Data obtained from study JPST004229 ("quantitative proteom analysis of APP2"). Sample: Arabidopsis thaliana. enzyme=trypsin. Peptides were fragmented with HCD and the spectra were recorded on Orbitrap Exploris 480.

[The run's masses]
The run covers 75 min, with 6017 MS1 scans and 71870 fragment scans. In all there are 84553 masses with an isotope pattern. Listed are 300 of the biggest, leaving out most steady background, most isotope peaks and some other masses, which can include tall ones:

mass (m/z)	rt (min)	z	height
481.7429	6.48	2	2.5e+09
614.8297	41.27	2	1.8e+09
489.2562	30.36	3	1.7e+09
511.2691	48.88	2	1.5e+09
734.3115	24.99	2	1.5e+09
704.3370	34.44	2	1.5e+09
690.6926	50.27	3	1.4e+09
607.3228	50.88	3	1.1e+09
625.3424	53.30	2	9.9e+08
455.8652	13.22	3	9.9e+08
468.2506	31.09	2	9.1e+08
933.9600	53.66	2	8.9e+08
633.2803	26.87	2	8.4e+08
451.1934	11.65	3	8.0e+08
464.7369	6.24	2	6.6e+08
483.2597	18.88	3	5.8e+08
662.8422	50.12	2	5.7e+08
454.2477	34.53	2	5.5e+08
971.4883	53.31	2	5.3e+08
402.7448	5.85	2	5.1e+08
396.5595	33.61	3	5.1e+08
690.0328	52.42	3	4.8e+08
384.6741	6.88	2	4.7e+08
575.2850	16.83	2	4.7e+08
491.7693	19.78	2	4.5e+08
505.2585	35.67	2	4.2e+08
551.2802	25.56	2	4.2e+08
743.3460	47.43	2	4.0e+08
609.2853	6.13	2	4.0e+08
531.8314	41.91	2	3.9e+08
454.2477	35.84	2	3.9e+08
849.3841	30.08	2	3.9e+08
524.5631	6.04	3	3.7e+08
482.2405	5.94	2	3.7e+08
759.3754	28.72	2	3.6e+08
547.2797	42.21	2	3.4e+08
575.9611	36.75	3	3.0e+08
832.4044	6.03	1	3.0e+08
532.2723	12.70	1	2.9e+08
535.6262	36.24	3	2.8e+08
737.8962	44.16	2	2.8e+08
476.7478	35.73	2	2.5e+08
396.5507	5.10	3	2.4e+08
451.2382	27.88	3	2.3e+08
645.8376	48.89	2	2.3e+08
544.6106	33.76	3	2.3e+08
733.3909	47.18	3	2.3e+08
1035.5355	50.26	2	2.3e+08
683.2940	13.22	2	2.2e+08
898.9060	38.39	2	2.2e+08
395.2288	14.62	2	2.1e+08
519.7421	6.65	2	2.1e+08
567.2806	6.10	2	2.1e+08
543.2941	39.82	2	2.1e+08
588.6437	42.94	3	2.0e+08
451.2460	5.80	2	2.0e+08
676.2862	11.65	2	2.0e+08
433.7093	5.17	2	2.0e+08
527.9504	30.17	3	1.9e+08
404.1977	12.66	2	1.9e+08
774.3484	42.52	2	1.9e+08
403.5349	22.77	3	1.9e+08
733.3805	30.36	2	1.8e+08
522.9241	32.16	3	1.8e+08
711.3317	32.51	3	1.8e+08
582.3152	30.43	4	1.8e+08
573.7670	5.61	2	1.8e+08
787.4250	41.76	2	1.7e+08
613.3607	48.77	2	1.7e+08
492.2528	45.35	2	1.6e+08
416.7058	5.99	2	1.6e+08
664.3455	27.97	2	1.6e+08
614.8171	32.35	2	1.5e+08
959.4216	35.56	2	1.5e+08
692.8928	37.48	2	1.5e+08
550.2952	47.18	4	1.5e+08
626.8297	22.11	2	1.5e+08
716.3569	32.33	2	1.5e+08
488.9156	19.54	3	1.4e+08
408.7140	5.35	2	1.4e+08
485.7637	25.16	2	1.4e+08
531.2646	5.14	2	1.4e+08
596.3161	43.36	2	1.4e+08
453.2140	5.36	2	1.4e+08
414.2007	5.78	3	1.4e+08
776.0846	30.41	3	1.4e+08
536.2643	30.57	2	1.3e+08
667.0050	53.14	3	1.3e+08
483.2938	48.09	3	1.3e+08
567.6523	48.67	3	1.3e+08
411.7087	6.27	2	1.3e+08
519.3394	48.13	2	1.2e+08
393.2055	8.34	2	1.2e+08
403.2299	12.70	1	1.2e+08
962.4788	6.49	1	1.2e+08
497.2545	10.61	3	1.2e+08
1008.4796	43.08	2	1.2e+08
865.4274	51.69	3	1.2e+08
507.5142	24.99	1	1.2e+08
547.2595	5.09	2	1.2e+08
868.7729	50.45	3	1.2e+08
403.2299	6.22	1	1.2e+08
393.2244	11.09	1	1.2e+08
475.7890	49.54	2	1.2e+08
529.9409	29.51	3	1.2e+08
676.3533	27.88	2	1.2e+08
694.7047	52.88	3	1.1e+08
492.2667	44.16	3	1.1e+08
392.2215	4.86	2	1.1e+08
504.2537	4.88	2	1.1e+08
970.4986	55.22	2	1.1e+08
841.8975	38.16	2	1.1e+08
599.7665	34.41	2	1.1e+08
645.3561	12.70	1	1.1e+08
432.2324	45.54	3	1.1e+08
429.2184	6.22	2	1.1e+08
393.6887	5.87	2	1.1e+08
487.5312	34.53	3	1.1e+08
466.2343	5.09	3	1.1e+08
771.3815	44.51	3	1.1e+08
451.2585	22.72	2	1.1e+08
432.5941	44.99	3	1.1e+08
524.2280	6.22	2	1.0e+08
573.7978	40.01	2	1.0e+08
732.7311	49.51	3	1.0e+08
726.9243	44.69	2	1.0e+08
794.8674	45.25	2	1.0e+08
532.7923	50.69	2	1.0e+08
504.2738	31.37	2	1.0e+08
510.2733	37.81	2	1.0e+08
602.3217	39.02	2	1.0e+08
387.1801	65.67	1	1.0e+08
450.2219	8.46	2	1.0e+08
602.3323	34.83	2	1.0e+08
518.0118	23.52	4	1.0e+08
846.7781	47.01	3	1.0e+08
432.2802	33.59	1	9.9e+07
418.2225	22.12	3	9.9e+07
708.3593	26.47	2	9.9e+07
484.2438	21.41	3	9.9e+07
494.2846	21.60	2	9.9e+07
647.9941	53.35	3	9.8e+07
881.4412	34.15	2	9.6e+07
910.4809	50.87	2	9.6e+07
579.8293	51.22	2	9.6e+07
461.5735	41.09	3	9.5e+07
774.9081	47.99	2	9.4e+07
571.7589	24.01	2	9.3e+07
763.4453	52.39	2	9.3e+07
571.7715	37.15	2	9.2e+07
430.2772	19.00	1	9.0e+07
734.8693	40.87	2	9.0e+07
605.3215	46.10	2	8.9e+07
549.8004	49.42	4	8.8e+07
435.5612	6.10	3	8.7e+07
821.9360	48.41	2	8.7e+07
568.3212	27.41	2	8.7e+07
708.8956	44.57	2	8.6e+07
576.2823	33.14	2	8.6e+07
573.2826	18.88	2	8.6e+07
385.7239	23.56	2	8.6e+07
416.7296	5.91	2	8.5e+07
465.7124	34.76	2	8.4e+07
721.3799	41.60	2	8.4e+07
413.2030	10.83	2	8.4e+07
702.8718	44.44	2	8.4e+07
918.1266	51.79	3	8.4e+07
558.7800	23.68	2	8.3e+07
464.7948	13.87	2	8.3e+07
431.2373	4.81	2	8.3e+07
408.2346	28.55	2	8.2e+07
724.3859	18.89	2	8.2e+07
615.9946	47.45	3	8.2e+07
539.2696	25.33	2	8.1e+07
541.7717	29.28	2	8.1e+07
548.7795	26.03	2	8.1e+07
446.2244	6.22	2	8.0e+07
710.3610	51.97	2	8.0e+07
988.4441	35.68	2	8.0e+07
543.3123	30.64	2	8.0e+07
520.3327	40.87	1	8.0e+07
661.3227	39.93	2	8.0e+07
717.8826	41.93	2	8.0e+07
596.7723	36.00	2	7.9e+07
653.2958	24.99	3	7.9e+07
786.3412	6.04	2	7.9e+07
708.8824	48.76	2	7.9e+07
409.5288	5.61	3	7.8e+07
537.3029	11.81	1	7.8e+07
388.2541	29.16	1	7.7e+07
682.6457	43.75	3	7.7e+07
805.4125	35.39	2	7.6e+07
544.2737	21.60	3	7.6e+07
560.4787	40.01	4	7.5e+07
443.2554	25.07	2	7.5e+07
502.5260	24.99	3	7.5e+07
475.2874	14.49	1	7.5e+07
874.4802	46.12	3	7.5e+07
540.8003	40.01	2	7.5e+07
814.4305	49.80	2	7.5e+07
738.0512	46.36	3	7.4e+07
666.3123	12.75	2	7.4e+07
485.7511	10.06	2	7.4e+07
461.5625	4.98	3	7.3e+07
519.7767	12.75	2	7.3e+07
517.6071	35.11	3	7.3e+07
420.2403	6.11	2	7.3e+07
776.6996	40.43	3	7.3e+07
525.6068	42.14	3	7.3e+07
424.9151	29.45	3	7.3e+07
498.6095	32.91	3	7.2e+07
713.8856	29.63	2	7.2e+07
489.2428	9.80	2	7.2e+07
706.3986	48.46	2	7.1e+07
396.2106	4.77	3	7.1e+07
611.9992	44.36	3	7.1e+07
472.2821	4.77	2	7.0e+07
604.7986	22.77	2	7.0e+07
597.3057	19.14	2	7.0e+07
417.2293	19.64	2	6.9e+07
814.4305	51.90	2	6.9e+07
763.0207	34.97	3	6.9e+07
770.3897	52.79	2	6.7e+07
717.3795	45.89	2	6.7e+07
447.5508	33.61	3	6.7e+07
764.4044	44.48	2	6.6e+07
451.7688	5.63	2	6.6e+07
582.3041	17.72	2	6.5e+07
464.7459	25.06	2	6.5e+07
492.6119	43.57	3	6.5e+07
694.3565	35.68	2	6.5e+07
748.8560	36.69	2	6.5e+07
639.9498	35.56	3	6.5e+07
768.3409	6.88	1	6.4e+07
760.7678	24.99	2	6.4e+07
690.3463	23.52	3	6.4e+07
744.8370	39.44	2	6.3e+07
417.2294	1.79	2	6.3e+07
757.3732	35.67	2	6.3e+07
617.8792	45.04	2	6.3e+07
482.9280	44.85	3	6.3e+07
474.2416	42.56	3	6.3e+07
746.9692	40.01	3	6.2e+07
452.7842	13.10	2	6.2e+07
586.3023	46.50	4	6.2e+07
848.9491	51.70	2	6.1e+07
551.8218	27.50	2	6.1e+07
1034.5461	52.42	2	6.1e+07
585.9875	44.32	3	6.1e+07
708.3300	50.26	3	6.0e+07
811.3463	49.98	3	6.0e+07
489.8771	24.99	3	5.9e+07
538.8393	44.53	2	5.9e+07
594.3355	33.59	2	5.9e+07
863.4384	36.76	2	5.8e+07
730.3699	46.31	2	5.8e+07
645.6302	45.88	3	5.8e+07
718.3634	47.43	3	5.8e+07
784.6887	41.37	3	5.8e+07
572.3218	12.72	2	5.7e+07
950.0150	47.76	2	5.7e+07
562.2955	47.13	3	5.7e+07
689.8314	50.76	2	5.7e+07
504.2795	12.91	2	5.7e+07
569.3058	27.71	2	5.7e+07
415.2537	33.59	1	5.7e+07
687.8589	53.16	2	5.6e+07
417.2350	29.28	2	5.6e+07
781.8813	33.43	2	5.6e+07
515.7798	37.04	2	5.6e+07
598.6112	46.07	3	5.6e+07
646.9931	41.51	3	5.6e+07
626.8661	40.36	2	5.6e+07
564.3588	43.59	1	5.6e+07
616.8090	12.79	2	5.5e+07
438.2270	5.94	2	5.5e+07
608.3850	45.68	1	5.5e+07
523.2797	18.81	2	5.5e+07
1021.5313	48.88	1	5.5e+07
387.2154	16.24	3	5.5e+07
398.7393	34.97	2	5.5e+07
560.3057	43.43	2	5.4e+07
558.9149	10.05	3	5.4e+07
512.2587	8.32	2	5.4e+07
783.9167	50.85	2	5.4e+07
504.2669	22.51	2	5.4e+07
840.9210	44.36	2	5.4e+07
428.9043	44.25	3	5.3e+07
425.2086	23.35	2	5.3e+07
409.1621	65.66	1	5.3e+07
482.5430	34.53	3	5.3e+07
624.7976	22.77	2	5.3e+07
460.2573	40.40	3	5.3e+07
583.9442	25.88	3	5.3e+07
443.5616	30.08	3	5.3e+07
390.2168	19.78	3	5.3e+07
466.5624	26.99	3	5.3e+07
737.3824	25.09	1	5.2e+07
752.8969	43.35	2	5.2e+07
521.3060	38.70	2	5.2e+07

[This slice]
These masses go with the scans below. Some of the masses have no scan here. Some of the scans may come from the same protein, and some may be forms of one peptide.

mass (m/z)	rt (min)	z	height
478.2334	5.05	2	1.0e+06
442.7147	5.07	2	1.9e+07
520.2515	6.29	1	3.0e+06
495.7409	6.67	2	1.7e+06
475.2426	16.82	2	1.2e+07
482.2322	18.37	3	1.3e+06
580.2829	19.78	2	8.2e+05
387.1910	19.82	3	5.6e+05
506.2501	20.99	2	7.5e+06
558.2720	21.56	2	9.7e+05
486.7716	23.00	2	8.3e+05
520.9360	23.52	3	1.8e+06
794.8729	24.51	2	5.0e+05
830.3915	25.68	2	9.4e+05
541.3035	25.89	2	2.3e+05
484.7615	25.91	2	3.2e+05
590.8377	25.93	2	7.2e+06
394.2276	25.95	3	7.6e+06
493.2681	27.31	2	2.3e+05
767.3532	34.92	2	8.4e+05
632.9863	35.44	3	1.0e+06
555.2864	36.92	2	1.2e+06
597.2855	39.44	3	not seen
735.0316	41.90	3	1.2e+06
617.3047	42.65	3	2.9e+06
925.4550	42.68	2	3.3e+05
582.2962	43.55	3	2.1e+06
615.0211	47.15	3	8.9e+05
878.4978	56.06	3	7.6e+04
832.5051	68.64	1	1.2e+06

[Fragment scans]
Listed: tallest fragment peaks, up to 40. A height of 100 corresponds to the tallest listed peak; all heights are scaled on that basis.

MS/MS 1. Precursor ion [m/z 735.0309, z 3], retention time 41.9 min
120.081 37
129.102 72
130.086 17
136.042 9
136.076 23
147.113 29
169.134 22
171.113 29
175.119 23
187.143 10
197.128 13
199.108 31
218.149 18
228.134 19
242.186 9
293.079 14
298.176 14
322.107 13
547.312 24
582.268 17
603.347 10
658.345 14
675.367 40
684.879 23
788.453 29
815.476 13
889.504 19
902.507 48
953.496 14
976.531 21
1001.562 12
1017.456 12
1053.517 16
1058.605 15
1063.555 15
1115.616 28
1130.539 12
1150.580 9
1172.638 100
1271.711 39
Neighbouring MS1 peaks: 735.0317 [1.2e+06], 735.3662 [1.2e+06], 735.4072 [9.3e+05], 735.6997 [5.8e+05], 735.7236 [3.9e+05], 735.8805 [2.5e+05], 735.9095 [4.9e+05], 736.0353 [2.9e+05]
Proposed sequence: LKDFVSAM(diox)ESSSTIQSEIAK
Assignment confidence: 85%
Protein: Serine hydroxymethyltransferase 1, mitochondrial (SHM1, Q9SZJ5)
What each peak is: y(1)-H2O (129.102); y(6) (675.367); imm(F) (120.081); y(1) (147.113); y(7) (788.453); y(5) (547.312); y(9) (976.531); y(8) (889.504); y(2) (218.149); y(1)-NH3 (130.086); y(10) (1063.555); y(6)-NH3 (658.345); int. SAM(diox) (322.107); b(5) (603.347); y(11) (1150.580); b(2) (242.186)

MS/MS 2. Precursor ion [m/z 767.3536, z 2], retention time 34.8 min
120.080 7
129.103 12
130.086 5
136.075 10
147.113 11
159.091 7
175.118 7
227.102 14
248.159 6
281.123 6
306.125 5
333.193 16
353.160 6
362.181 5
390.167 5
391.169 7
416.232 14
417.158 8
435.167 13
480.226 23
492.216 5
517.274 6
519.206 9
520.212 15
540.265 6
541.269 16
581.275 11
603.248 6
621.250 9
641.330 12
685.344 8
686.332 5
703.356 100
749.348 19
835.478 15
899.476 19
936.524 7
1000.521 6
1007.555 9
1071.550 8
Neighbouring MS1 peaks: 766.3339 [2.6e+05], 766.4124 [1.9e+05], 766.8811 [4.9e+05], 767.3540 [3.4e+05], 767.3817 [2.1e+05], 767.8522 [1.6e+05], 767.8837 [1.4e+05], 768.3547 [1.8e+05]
Proposed sequence: GAGGFSNSSQPFSYK
Assignment confidence: 60%
Protein: Enoyl-CoA hydratase 2, peroxisomal (ECH2, Q8VYI3), if the peptide is right
What each peak is: y(5) (641.330); y(1)-H2O (129.103); y(1) (147.113); imm(Y) (136.075); imm(F) (120.080); y(1)-NH3 (130.086)

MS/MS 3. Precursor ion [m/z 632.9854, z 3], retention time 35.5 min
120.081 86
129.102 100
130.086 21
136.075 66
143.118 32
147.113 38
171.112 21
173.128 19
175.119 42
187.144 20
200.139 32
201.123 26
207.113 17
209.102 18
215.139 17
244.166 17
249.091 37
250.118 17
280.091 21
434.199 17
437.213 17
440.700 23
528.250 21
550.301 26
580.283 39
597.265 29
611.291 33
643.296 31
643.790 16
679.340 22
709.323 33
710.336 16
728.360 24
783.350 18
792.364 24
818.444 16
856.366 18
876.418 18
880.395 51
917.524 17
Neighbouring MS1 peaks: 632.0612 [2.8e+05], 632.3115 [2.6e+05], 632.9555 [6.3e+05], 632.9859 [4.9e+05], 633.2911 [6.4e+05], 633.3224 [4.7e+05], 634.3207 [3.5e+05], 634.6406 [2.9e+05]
Proposed sequence: AKLPTTPPESM(ox)TVSM(ox)FK
Assignment confidence: 90%
Protein: 3-dehydroquinate synthase, chloroplastic (DHQS, Q8VYV7)
What each peak is: y(1)-H2O (129.102); imm(F) (120.081); y(1) (147.113); y(11)-CH4SO²⁺ (611.291); b(2) (200.139); y(11)²⁺ (643.296); y(6) (728.360); y(1)-NH3 (130.086); y(4) (528.250); b(9)-H2O (917.524)
Apparently also in the isolation window: HAVELEQSFM(ox)EGAYNR (3+), giving y(1) (175.119); b(2) (209.102); b(4) (437.213); b(5) (550.301); y(5) (580.283); b(6) (679.340); y(6) (709.323); y(7) (856.366)

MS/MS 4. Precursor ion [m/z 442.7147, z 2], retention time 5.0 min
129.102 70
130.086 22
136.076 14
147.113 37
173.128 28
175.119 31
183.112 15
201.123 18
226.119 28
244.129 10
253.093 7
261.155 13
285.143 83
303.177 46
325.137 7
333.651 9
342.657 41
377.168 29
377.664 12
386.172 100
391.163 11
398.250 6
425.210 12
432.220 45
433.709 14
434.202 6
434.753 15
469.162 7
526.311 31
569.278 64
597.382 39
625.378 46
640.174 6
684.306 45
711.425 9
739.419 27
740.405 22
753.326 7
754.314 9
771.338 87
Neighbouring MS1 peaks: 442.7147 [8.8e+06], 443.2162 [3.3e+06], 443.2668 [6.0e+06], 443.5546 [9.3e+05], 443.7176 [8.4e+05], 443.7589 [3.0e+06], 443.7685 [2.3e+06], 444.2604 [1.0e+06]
Proposed sequence: LSDHEQR
Assignment confidence: 99%
Protein: ATP synthase subunit alpha, mitochondrial (ATPA, P92549)
What each peak is: y(6)²⁺ (386.172); y(6) (771.338); y(4)²⁺ (285.143); y(4) (569.278); y(2) (303.177); y(3) (432.220); y(5) (684.306); y(5)²⁺ (342.657); y(1) (175.119); y(6)-H2O²⁺ (377.168); a(2) (173.128); b(2) (201.123); b(2)-H2O (183.112); parent-H2O²⁺ (433.709); y(5)-H2O²⁺ (333.651); y(6)-NH3 (754.314); int. DH (253.093); y(6)-H2O (753.326); parent-NH3²⁺ (434.202)

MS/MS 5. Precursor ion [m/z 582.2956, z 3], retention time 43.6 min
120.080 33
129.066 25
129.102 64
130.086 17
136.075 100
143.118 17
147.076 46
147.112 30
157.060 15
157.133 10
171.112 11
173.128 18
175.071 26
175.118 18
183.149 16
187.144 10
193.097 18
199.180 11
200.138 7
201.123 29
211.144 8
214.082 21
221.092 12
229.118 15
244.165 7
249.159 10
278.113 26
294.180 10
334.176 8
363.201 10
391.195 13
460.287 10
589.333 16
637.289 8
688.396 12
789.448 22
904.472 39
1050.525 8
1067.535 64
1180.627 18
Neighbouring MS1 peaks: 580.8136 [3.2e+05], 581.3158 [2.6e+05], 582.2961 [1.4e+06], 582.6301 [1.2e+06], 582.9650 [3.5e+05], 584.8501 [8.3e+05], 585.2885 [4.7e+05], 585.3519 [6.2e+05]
Proposed sequence: SSGYGLIYDTVENAKK
Assignment confidence: 99%
Protein: Small ribosomal subunit protein eS24y (RPS24B, Q8LC83)
What each peak is: imm(Y) (136.075); y(1)-H2O (129.102); y(9) (1067.535); a(2) (147.076); y(8) (904.472); y(1) (147.112); int. TV (201.123); int. GYG (278.113); b(2) (175.071); y(7) (789.448); b(3)-H2O (214.082); y(10) (1180.627); int. GY-CO (193.097); int. TV-CO (173.128); int. GL-CO (143.118); y(1)-NH3 (130.086); y(5) (589.333); int. VE (229.118); b(2)-H2O (157.060); int. GYGL (391.195); y(6) (688.396); int. GY (221.092); int. GL (171.112); y(4) (460.287); int. YGL (334.176); int. AK (200.138)

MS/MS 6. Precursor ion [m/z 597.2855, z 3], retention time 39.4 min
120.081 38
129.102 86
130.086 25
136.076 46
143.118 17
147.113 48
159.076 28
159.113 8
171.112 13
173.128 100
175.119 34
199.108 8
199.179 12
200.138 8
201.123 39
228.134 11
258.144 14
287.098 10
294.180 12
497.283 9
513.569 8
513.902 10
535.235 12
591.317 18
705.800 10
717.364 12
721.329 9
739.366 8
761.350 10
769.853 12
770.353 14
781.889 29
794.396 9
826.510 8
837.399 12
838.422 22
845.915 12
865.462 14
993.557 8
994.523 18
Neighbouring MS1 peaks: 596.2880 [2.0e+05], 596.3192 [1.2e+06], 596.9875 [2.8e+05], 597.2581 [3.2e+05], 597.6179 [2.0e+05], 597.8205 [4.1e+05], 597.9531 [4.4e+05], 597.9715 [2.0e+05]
Proposed sequence: LSGDYNPLHSDPEFAK
Assignment confidence: 90%
Protein: Enoyl-CoA hydratase 2, peroxisomal (ECH2, Q8VYI3)
What each peak is: a(2) (173.128); y(1)-H2O (129.102); y(1) (147.113); imm(Y) (136.076); b(2) (201.123); imm(F) (120.081); y(1)-NH3 (130.086); y(5) (591.317); b(3) (258.144); y(2)-H2O (200.138)

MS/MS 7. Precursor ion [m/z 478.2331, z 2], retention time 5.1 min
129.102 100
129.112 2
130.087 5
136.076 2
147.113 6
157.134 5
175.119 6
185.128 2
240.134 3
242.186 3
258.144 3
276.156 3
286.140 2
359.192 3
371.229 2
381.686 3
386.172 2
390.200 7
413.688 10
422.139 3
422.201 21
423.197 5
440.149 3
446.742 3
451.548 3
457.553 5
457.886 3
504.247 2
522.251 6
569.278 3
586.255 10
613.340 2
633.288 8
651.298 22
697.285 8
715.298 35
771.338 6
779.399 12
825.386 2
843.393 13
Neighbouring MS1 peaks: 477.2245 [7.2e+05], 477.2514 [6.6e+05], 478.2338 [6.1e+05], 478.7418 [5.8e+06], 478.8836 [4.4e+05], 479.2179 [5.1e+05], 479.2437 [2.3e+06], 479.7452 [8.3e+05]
Proposed sequence: unknown

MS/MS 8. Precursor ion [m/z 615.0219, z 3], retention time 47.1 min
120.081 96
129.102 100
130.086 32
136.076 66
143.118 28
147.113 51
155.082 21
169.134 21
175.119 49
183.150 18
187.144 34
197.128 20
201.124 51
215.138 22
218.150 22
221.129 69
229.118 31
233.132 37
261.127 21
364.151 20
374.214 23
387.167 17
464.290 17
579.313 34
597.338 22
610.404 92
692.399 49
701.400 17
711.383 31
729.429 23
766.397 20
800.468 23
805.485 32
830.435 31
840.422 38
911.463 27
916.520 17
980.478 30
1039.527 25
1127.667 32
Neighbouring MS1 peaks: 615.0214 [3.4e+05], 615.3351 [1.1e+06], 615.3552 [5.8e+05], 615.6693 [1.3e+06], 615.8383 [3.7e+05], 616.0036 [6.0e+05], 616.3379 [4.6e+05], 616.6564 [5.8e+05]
Proposed sequence: M(ox)IITLQPGYSIPPLRK
Assignment confidence: 90%
Protein: Large ribosomal subunit protein uL23cz/uL23cy (rpl23-A, P61845)
What each peak is: y(1)-H2O (129.102); y(5) (610.404); imm(Y) (136.076); y(1) (147.113); a(2) (233.132); y(1)-NH3 (130.086); y(10) (1127.667); b(3) (374.214); b(2) (261.127); b(2)-CH4SO (197.128)
Apparently also in the isolation window: KPGSNLNEAQIIDFVAK (3+), giving y(2) (218.150); y(4) (464.290); y(5) (579.313); b(6) (597.338); y(6) (692.399); b(7) (711.383); y(7) (805.485); b(8) (840.422); b(9) (911.463)

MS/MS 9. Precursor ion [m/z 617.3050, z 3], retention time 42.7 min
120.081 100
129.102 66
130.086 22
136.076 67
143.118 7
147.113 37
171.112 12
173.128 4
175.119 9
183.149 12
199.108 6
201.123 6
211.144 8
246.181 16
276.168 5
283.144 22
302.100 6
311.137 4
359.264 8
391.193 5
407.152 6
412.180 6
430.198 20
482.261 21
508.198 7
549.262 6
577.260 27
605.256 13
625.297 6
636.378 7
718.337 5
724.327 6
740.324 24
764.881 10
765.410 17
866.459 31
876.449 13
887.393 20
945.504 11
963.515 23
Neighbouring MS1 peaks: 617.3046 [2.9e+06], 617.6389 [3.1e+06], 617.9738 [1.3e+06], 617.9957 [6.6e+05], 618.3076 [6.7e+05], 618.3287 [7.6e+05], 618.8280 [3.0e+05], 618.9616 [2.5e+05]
Proposed sequence: YFKGEDFPTENYIVK
Assignment confidence: 99%
Protein: Formate dehydrogenase, chloroplastic/mitochondrial (FDH1, Q9S7E4)
What each peak is: imm(F) (120.081); imm(Y) (136.076); y(1)-H2O (129.102); y(1) (147.113); y(7) (866.459); b(6) (740.324); y(8) (963.515); a(2) (283.144); y(1)-NH3 (130.086); y(8)²⁺ (482.261); b(7) (887.393); y(6) (765.410); y(2) (246.181); int. PTENY (605.256); int. PT-CO (171.112); y(8)-H2O (945.504); y(3) (359.264); y(5) (636.378); int. PT (199.108); int. GED (302.100); int. ENY (407.152); b(5) (625.297); int. PTENYI (718.337); int. FK (276.168); b(2) (311.137)

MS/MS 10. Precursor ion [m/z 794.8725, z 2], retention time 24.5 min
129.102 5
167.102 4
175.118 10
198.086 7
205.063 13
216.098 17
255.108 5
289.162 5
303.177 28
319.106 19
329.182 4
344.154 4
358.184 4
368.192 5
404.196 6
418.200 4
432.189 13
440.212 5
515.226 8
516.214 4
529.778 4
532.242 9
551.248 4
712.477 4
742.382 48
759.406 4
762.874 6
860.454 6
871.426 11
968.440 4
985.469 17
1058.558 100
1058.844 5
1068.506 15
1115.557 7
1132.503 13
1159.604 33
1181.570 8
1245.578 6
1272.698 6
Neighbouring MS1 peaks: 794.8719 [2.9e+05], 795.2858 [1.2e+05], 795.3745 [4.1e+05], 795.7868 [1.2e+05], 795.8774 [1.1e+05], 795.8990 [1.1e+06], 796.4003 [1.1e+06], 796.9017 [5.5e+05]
Proposed sequence: GASQLM(ox)NEPLNDQR
Assignment confidence: 99%
Protein: 3-dehydroquinate synthase, chloroplastic (DHQS, Q8VYV7)
What each peak is: y(6) (742.382); y(2) (303.177); b(3) (216.098); y(8) (985.469); y(9)-CH4SO (1068.506); y(9) (1132.503); y(7) (871.426); y(1) (175.118); y(4) (532.242); y(4)-NH3 (515.226); b(3)-H2O (198.086); parent-CH4SO²⁺ (762.874); y(10) (1245.578); b(5)-NH3 (440.212); y(3) (418.200); int. SQL (329.182); b(4) (344.154); y(8)-NH3 (968.440)

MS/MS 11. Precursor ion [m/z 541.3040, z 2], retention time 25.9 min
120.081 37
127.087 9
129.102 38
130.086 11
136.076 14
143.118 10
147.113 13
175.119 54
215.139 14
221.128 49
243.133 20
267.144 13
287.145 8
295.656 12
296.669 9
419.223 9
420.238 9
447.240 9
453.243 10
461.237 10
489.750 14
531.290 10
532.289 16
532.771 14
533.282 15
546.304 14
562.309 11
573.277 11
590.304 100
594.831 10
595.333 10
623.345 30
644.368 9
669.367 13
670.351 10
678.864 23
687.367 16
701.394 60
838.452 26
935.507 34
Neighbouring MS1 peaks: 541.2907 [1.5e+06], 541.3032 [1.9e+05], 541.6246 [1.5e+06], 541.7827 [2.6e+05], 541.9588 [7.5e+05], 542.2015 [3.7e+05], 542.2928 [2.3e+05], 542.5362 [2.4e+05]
Proposed sequence: LEAVHIASNK
Assignment confidence: 75%
Protein: Serine hydroxymethyltransferase 1, mitochondrial (SHM1, Q9SZJ5), if the peptide is right
What each peak is: y(1)-H2O (129.102); b(2) (243.133); parent-H2O²⁺ (532.289); a(2) (215.139); y(1) (147.113); y(6) (669.367); y(1)-NH3 (130.086); y(4) (419.223); y(8)²⁺ (420.238)

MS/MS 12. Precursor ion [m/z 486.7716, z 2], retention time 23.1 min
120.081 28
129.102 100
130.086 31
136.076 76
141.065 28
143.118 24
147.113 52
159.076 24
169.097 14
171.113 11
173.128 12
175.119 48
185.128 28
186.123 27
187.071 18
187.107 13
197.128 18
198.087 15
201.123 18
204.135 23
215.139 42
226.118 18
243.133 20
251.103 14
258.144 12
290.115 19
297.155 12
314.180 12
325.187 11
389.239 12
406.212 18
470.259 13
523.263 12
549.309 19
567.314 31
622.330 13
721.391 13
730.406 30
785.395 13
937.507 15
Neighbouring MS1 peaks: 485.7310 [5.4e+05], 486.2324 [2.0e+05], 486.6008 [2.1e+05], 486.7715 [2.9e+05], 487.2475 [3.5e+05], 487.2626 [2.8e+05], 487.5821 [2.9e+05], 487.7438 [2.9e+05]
Proposed sequence: IEAGNVIEK
Assignment confidence: 20%
Competing matches: LEQNVLEK, probability 15%
Protein: Multifunctional methyltransferase subunit TRM112 homolog A (TRM112A, Q8LFJ5), if the peptide is right
What each peak is for the leading candidate: y(1)-H2O (129.102); y(1) (147.113); a(2) (215.139); y(1)-NH3 (130.086); y(7) (730.406); b(2) (243.133); y(2)-H2O (258.144); y(3) (389.239)

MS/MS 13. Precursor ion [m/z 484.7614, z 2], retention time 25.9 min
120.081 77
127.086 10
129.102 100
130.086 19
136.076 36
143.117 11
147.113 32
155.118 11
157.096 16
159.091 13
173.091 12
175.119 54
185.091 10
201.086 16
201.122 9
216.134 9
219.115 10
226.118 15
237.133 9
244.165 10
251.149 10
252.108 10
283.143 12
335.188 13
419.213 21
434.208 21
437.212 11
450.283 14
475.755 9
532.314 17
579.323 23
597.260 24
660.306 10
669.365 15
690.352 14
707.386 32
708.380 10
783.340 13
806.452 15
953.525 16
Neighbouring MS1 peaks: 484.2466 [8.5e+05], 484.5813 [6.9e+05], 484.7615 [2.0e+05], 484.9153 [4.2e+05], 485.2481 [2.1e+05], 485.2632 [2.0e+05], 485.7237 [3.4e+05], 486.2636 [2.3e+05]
Proposed sequence: EAVHIASNK
Assignment confidence: 99%
Protein: Serine hydroxymethyltransferase 1, mitochondrial (SHM1, Q9SZJ5)
What each peak is: y(1)-H2O (129.102); y(1) (147.113); y(1)-NH3 (130.086); y(5) (532.314); b(2) (201.086); y(6) (669.365); b(7)-H2O (690.352); y(6)²⁺ (335.188); a(2) (173.091); b(4) (437.212); b(4)²⁺ (219.115); b(7) (708.380); parent-H2O²⁺ (475.755)

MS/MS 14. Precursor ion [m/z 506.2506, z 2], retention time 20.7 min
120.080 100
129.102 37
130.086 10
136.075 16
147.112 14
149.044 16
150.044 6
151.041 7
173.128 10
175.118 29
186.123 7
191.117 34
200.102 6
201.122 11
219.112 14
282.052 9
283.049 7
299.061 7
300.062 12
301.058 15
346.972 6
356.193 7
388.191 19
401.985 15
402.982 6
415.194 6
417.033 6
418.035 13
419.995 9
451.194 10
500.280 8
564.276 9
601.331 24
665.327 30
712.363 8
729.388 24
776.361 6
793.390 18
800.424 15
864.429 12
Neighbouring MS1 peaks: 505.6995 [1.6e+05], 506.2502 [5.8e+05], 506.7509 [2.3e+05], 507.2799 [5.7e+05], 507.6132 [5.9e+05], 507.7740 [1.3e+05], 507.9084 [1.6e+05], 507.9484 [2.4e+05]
Proposed sequence: FAQTLM(ox)ER
Assignment confidence: 99%
Protein: Serine hydroxymethyltransferase 1, mitochondrial (SHM1, Q9SZJ5)
What each peak is: imm(F) (120.080); a(2) (191.117); y(5) (665.327); y(1) (175.118); y(6)-CH4SO (729.388); y(5)-CH4SO (601.331); y(6)-H2O²⁺ (388.191); y(6) (793.390); y(7)-CH4SO (800.424); b(2) (219.112); y(7) (864.429); y(3) (451.194); y(4) (564.276); y(4)-CH4SO (500.280); y(6)-NH3 (776.361); int. AQ (200.102)

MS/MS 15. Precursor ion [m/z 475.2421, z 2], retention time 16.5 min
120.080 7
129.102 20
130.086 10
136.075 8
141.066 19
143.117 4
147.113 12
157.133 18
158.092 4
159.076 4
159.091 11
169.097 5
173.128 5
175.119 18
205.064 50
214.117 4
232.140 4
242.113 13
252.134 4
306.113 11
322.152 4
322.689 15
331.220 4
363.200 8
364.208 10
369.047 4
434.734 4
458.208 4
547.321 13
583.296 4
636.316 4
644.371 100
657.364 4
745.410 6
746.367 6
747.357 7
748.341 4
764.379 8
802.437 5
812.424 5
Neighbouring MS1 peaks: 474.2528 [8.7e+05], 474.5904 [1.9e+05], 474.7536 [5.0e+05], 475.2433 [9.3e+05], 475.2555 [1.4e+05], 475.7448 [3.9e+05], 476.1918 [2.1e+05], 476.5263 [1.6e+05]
Proposed sequence: M(ox)GTPALTSR
Assignment confidence: 99%
Protein: Serine hydroxymethyltransferase 1, mitochondrial (SHM1, Q9SZJ5) (or a close relative)
What each peak is: y(6) (644.371); b(2) (205.064); b(2)-CH4SO (141.066); y(1) (175.119); y(6)²⁺ (322.689); b(3)-CH4SO (242.113); y(5) (547.321); b(3) (306.113); y(7)-H2O²⁺ (364.208); y(3) (363.200); y(7) (745.410); y(8) (802.437); int. PA (169.097); y(1)-NH3 (158.092); int. GT (159.076)

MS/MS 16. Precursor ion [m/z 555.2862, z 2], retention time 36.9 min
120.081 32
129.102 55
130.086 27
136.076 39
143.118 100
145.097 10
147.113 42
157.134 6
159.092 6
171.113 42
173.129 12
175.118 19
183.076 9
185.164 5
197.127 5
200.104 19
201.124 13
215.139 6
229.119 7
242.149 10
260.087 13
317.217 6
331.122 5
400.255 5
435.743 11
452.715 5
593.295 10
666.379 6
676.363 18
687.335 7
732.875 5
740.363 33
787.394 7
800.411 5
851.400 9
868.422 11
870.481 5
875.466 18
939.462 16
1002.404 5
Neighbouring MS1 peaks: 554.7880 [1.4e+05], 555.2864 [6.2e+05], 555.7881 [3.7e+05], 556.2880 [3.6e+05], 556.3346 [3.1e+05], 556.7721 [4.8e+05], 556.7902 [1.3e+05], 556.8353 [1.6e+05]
Proposed sequence: GIAQFEM(ox)AVK
Assignment confidence: 99%
Protein: Tetratricopeptide repeat domain-containing protein PYG7, chloroplastic (PYG7, B9DHG0)
What each peak is: a(2) (143.118); y(1)-H2O (129.102); y(1) (147.113); b(2) (171.113); y(6) (740.363); imm(F) (120.081); y(1)-NH3 (130.086); int. AQ (200.104); y(8)-CH4SO (875.466); y(6)-CH4SO (676.363); y(8) (939.462); y(7) (868.422); b(3) (242.149); y(5) (593.295); y(7)-NH3 (851.400); y(3) (317.217); y(4)-CH4SO (400.255)

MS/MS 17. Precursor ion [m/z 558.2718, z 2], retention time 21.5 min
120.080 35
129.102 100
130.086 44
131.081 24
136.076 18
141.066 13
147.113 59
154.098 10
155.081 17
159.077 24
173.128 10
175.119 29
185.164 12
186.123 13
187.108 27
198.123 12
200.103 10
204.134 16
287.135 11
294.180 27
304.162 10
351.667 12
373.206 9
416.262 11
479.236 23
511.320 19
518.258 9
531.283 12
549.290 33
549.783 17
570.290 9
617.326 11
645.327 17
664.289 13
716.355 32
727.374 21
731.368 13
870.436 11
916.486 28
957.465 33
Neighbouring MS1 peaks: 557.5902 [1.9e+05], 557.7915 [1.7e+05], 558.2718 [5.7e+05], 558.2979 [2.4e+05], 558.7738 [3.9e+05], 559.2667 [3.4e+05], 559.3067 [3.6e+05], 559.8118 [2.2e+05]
Proposed sequence: GTSGDKFEFK
Assignment confidence: 99%
Protein: Transmembrane emp24 domain-containing protein p24beta3 (At3g22845, Q9LIL4)
What each peak is: y(1)-H2O (129.102); y(1) (147.113); y(1)-NH3 (130.086); imm(F) (120.080); y(8) (957.465); y(2) (294.180); b(2) (159.077); a(2) (131.081); y(8)²⁺ (479.236); b(2)-H2O (141.066); y(7) (870.436); y(4) (570.290)
Apparently also in the isolation window: QASLANDQLR (2+), giving y(1) (175.119); b(2) (200.103); b(3) (287.135); y(3) (416.262); y(5) (645.327); y(8) (916.486)

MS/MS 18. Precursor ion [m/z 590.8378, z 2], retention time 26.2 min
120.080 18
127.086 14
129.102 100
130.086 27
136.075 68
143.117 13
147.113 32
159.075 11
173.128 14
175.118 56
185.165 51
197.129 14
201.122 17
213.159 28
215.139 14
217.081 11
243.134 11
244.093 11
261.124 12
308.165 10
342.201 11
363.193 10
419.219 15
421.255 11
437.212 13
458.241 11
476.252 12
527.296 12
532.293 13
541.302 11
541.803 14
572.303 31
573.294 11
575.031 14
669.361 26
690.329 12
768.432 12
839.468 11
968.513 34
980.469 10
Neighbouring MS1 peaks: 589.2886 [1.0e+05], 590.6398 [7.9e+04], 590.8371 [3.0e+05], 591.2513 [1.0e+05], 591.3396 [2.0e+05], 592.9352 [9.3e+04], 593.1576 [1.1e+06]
Proposed sequence: VLEAVHIASNK
Assignment confidence: 99%
Protein: Serine hydroxymethyltransferase 1, mitochondrial (SHM1, Q9SZJ5)
What each peak is: y(1)-H2O (129.102); a(2) (185.165); y(9) (968.513); y(1) (147.113); b(2) (213.159); y(1)-NH3 (130.086); y(6) (669.361); y(4) (419.219); y(10)²⁺ isotope (541.803); y(10)-H2O²⁺ (532.293); int. EAVH (437.212); y(7) (768.432); y(9)-NH3²⁺ (476.252); int. AVHI (421.255); y(8) (839.468); y(10)²⁺ (541.302); b(3) (342.201)

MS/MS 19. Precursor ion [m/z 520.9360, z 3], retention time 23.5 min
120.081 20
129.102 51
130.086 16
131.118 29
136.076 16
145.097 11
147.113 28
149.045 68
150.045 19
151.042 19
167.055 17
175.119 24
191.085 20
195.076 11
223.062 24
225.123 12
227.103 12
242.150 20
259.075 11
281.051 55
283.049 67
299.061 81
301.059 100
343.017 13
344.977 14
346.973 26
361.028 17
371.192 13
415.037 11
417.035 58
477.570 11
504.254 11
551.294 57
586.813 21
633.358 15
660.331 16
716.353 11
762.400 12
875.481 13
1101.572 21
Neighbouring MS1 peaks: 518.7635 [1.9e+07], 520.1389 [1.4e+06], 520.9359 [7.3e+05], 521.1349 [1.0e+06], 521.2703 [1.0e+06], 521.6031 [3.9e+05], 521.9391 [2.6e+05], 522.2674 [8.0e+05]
Proposed sequence: LQM(ox)APELEKETGAK
Assignment confidence: 99%
Protein: Formate dehydrogenase, chloroplastic/mitochondrial (FDH1, Q9S7E4)
What each peak is: y(10)²⁺ (551.294); y(1)-H2O (129.102); y(1) (147.113); y(11)²⁺ (586.813); y(10) (1101.572); b(2) (242.150); y(1)-NH3 (130.086); y(12)²⁺ (660.331); y(6) (633.358); y(8) (875.481); y(7) (762.400); b(2)-NH3 (225.123)

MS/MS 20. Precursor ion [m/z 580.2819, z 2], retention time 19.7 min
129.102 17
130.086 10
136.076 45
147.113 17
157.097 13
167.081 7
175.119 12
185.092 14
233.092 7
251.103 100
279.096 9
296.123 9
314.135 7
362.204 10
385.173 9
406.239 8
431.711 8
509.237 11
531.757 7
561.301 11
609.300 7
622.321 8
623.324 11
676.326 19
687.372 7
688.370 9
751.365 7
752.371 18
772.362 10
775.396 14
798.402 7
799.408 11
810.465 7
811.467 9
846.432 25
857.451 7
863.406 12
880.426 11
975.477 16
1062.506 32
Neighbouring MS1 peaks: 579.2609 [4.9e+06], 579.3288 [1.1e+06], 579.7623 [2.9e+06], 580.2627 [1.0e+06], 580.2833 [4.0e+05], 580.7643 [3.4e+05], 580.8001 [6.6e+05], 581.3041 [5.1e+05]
Proposed sequence: PSEAVDEKER
Assignment confidence: 99%
Protein: Serine hydroxymethyltransferase 1, mitochondrial (SHM1, Q9SZJ5)
What each peak is: y(9) (1062.506); y(7) (846.432); y(5) (676.326); y(8) (975.477); b(2) (185.092); y(6) (775.396); a(2) (157.097); y(1) (175.119); y(4) (561.301); b(4) (385.173); b(3)-H2O (296.123); b(3) (314.135); b(2)-H2O (167.081); y(9)²⁺ (531.757)

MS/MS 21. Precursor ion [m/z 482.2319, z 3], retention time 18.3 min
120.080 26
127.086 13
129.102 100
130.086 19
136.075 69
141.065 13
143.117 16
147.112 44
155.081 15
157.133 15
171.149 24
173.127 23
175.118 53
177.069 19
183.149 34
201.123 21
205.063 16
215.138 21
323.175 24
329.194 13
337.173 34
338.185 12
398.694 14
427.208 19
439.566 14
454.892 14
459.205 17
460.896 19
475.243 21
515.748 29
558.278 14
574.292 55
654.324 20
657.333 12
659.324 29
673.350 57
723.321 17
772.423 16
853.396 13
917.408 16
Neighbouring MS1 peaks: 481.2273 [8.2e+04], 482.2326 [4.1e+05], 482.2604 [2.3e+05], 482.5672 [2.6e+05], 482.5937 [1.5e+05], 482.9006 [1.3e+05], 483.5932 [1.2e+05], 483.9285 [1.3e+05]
Proposed sequence: M(ox)GPILGHTM(ox)HYR
Assignment confidence: 99%
Protein: Large ribosomal subunit protein uL23cz/uL23cy (rpl23-A, P61845)
What each peak is: imm(Y) (136.075); y(1) (175.118); y(5)-CH4SO (659.324); y(8)²⁺ (515.748); y(3) (475.243); parent-CH4SO³⁺ (460.896); y(7)-CH4SO²⁺ (427.208); a(2) (177.069); y(5) (723.321); y(7)²⁺ (459.205); b(2) (205.063); y(7) (917.408); y(4)-CH4SO (558.278); b(2)-CH4SO (141.065); y(2) (338.185)

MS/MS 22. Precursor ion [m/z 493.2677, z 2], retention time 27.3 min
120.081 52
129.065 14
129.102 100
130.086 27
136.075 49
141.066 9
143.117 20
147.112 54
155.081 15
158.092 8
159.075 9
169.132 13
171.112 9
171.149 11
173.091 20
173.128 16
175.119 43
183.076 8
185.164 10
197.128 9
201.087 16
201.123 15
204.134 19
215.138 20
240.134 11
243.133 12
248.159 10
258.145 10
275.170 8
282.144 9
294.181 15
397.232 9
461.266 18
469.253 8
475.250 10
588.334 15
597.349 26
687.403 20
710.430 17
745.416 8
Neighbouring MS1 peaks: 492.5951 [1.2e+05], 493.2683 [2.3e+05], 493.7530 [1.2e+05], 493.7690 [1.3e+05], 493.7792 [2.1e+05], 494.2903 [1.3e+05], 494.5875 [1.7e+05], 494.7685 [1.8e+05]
Proposed sequence: GAM(ox)IFFRK
Assignment confidence: 98%
Protein: Serine hydroxymethyltransferase 1, mitochondrial (SHM1, Q9SZJ5) (or a close relative)
What each peak is: y(1)-H2O (129.102); y(1) (147.112); imm(F) (120.081); y(1)-NH3 (130.086); y(4) (597.349); parent-CH4SO²⁺ (461.266); y(5) (710.430); b(2) (129.065)

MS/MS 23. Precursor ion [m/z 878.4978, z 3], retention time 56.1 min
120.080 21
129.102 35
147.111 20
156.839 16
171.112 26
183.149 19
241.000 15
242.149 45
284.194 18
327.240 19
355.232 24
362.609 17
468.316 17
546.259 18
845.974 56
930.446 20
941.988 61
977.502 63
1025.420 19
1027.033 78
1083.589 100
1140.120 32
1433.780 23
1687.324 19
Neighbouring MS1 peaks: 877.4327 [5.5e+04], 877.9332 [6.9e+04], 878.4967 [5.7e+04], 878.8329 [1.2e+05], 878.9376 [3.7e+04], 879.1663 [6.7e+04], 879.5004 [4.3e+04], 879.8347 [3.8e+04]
Proposed sequence: VAALILVAPAIFAPRPVATTDAGENR
Assignment confidence: 90%
Protein: Alpha/beta-Hydrolases superfamily protein (At3g10840, A4IJ41)
What each peak is: y(21)²⁺ (1083.589); y(20)²⁺ (1027.033); y(19)²⁺ (977.502); y(18)²⁺ (941.988); b(3) (242.149); y(22)²⁺ (1140.120); b(2) (171.112); b(4) (355.232); imm(F) (120.080); a(4) (327.240); int. LVA (284.194); y(5) (546.259); b(5) (468.316)

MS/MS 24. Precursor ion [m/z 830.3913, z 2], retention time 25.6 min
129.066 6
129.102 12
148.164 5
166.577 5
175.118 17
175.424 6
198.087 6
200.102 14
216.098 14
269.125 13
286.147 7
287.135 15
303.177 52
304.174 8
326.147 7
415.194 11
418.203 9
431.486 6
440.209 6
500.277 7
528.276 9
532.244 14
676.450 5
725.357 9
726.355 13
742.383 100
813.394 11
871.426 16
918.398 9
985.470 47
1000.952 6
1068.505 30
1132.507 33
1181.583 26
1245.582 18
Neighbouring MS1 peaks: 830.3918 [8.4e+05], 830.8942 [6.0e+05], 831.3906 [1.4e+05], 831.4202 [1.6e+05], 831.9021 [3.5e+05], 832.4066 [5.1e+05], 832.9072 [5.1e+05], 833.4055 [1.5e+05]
Relative to scan 10, the neutral mass is about 71.04 Da heavier. Recurring here: that scan's y(2), y(3), y(4), y(6), y(7), y(8), y(9) and y(10). Shifted by that mass: scan 10's b(3) to 287.135 (b(4) here), b(4) to 415.194 (b(5) here).
Proposed sequence: AGASQLM(ox)NEPLNDQR
Assignment confidence: 99%
Protein: 3-dehydroquinate synthase, chloroplastic (DHQS, Q8VYV7)
What each peak is: y(6) (742.383); y(2) (303.177); y(8) (985.470); y(9) (1132.507); y(9)-CH4SO (1068.505); y(10)-CH4SO (1181.583); y(10) (1245.582); y(1) (175.118); y(7) (871.426); b(4) (287.135); int. SQ (216.098); b(3) (200.102); y(4) (532.244); b(4)-H2O (269.125); b(5) (415.194); y(6)-NH3 (725.357); b(9) (918.398); y(3) (418.203); b(6) (528.276); y(2)-NH3 (286.147); int. SQ-H2O (198.087); b(2) (129.066)

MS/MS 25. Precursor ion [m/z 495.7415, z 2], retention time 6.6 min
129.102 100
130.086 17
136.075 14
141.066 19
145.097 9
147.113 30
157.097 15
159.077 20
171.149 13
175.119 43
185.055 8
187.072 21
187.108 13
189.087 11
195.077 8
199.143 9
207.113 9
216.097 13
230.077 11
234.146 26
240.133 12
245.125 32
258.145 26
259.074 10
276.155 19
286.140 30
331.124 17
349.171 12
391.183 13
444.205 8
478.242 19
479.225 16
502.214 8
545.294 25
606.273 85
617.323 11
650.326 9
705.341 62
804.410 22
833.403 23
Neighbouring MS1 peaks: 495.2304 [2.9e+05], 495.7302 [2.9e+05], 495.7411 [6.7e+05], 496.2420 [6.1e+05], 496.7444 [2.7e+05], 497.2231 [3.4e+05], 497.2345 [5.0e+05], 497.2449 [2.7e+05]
Proposed sequence: ADVVSQDEK
Assignment confidence: 99%
Protein: 3-dehydroquinate synthase, chloroplastic (DHQS, Q8VYV7)
What each peak is: y(1)-H2O (129.102); y(5) (606.273); y(6) (705.341); y(1) (147.113); b(3) (286.140); a(3) (258.145); y(7) (804.410); b(2) (187.072); a(2) (159.077); y(2) (276.155); y(1)-NH3 (130.086); int. SQD (331.124); int. VV-CO (171.149); int. SQ (216.097); int. VS (187.108); y(3) (391.183); int. VV (199.143); y(4)-NH3 (502.214)

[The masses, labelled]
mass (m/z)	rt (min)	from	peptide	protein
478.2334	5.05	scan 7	unknown	-
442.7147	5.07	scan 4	LSDHEQR	ATPA
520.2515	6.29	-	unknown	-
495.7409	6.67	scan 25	ADVVSQDEK	DHQS
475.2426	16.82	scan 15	M(ox)GTPALTSR	SHM1 (or a close relative)
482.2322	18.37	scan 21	M(ox)GPILGHTM(ox)HYR	rpl23-A
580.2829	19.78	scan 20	PSEAVDEKER	SHM1
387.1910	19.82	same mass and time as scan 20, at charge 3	PSEAVDEKER	SHM1
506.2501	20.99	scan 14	FAQTLM(ox)ER	SHM1
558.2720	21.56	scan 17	GTSGDKFEFK	At3g22845
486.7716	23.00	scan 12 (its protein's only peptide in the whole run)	IEAGNVIEK (only a guess)	TRM112A, if the peptide is right (rests on one peptide)
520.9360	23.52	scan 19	LQM(ox)APELEKETGAK	FDH1
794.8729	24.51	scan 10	GASQLM(ox)NEPLNDQR	DHQS
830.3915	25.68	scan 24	AGASQLM(ox)NEPLNDQR	DHQS
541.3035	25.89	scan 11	LEAVHIASNK (uncertain)	SHM1, if the peptide is right
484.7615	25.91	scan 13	EAVHIASNK	SHM1
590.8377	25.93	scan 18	VLEAVHIASNK	SHM1
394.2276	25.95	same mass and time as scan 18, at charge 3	VLEAVHIASNK	SHM1
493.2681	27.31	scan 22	GAM(ox)IFFRK	SHM1 (or a close relative)
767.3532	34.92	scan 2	GAGGFSNSSQPFSYK (uncertain)	ECH2, if the peptide is right
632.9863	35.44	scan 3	AKLPTTPPESM(ox)TVSM(ox)FK	DHQS
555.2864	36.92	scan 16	GIAQFEM(ox)AVK	PYG7
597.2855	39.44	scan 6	LSGDYNPLHSDPEFAK	ECH2
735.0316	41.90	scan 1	LKDFVSAM(diox)ESSSTIQSEIAK	SHM1
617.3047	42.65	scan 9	YFKGEDFPTENYIVK	FDH1
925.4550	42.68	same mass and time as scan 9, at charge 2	YFKGEDFPTENYIVK	FDH1
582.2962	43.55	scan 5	SSGYGLIYDTVENAKK	RPS24B
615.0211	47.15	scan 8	M(ox)IITLQPGYSIPPLRK	rpl23-A
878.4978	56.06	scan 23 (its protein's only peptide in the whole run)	VAALILVAPAIFAPRPVATTDAGENR	Alpha/beta-Hydrolases superfamily protein (A4IJ41) (rests on one peptide)
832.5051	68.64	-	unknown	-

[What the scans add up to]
- Scans 1, 13, 14, 15, 18, 20 and 22: 7 peptides of Serine hydroxymethyltransferase 1, mitochondrial (SHM1, Q9SZJ5). These scans cover residues 33-42, 293-300, 366-373, 404-414, 431-439 and 472-491 of its 517 residues. 2 of the peptides could also come from a close relative. Scan 11 may belong here too.
- Scans 3, 10, 24 and 25: 4 peptides of 3-dehydroquinate synthase, chloroplastic (DHQS, Q8VYV7). These scans cover residues 59-73, 306-314 and 379-395 of its 442 residues.
- Scans 8 and 21: 2 peptides of Large ribosomal subunit protein uL23cz/uL23cy (rpl23-A, P61845). These scans cover residues 62-73 and 75-90 of its 93 residues.
- Scans 9 and 19: 2 peptides of Formate dehydrogenase, chloroplastic/mitochondrial (FDH1, Q9S7E4). These scans cover residues 229-242 and 361-375 of its 384 residues.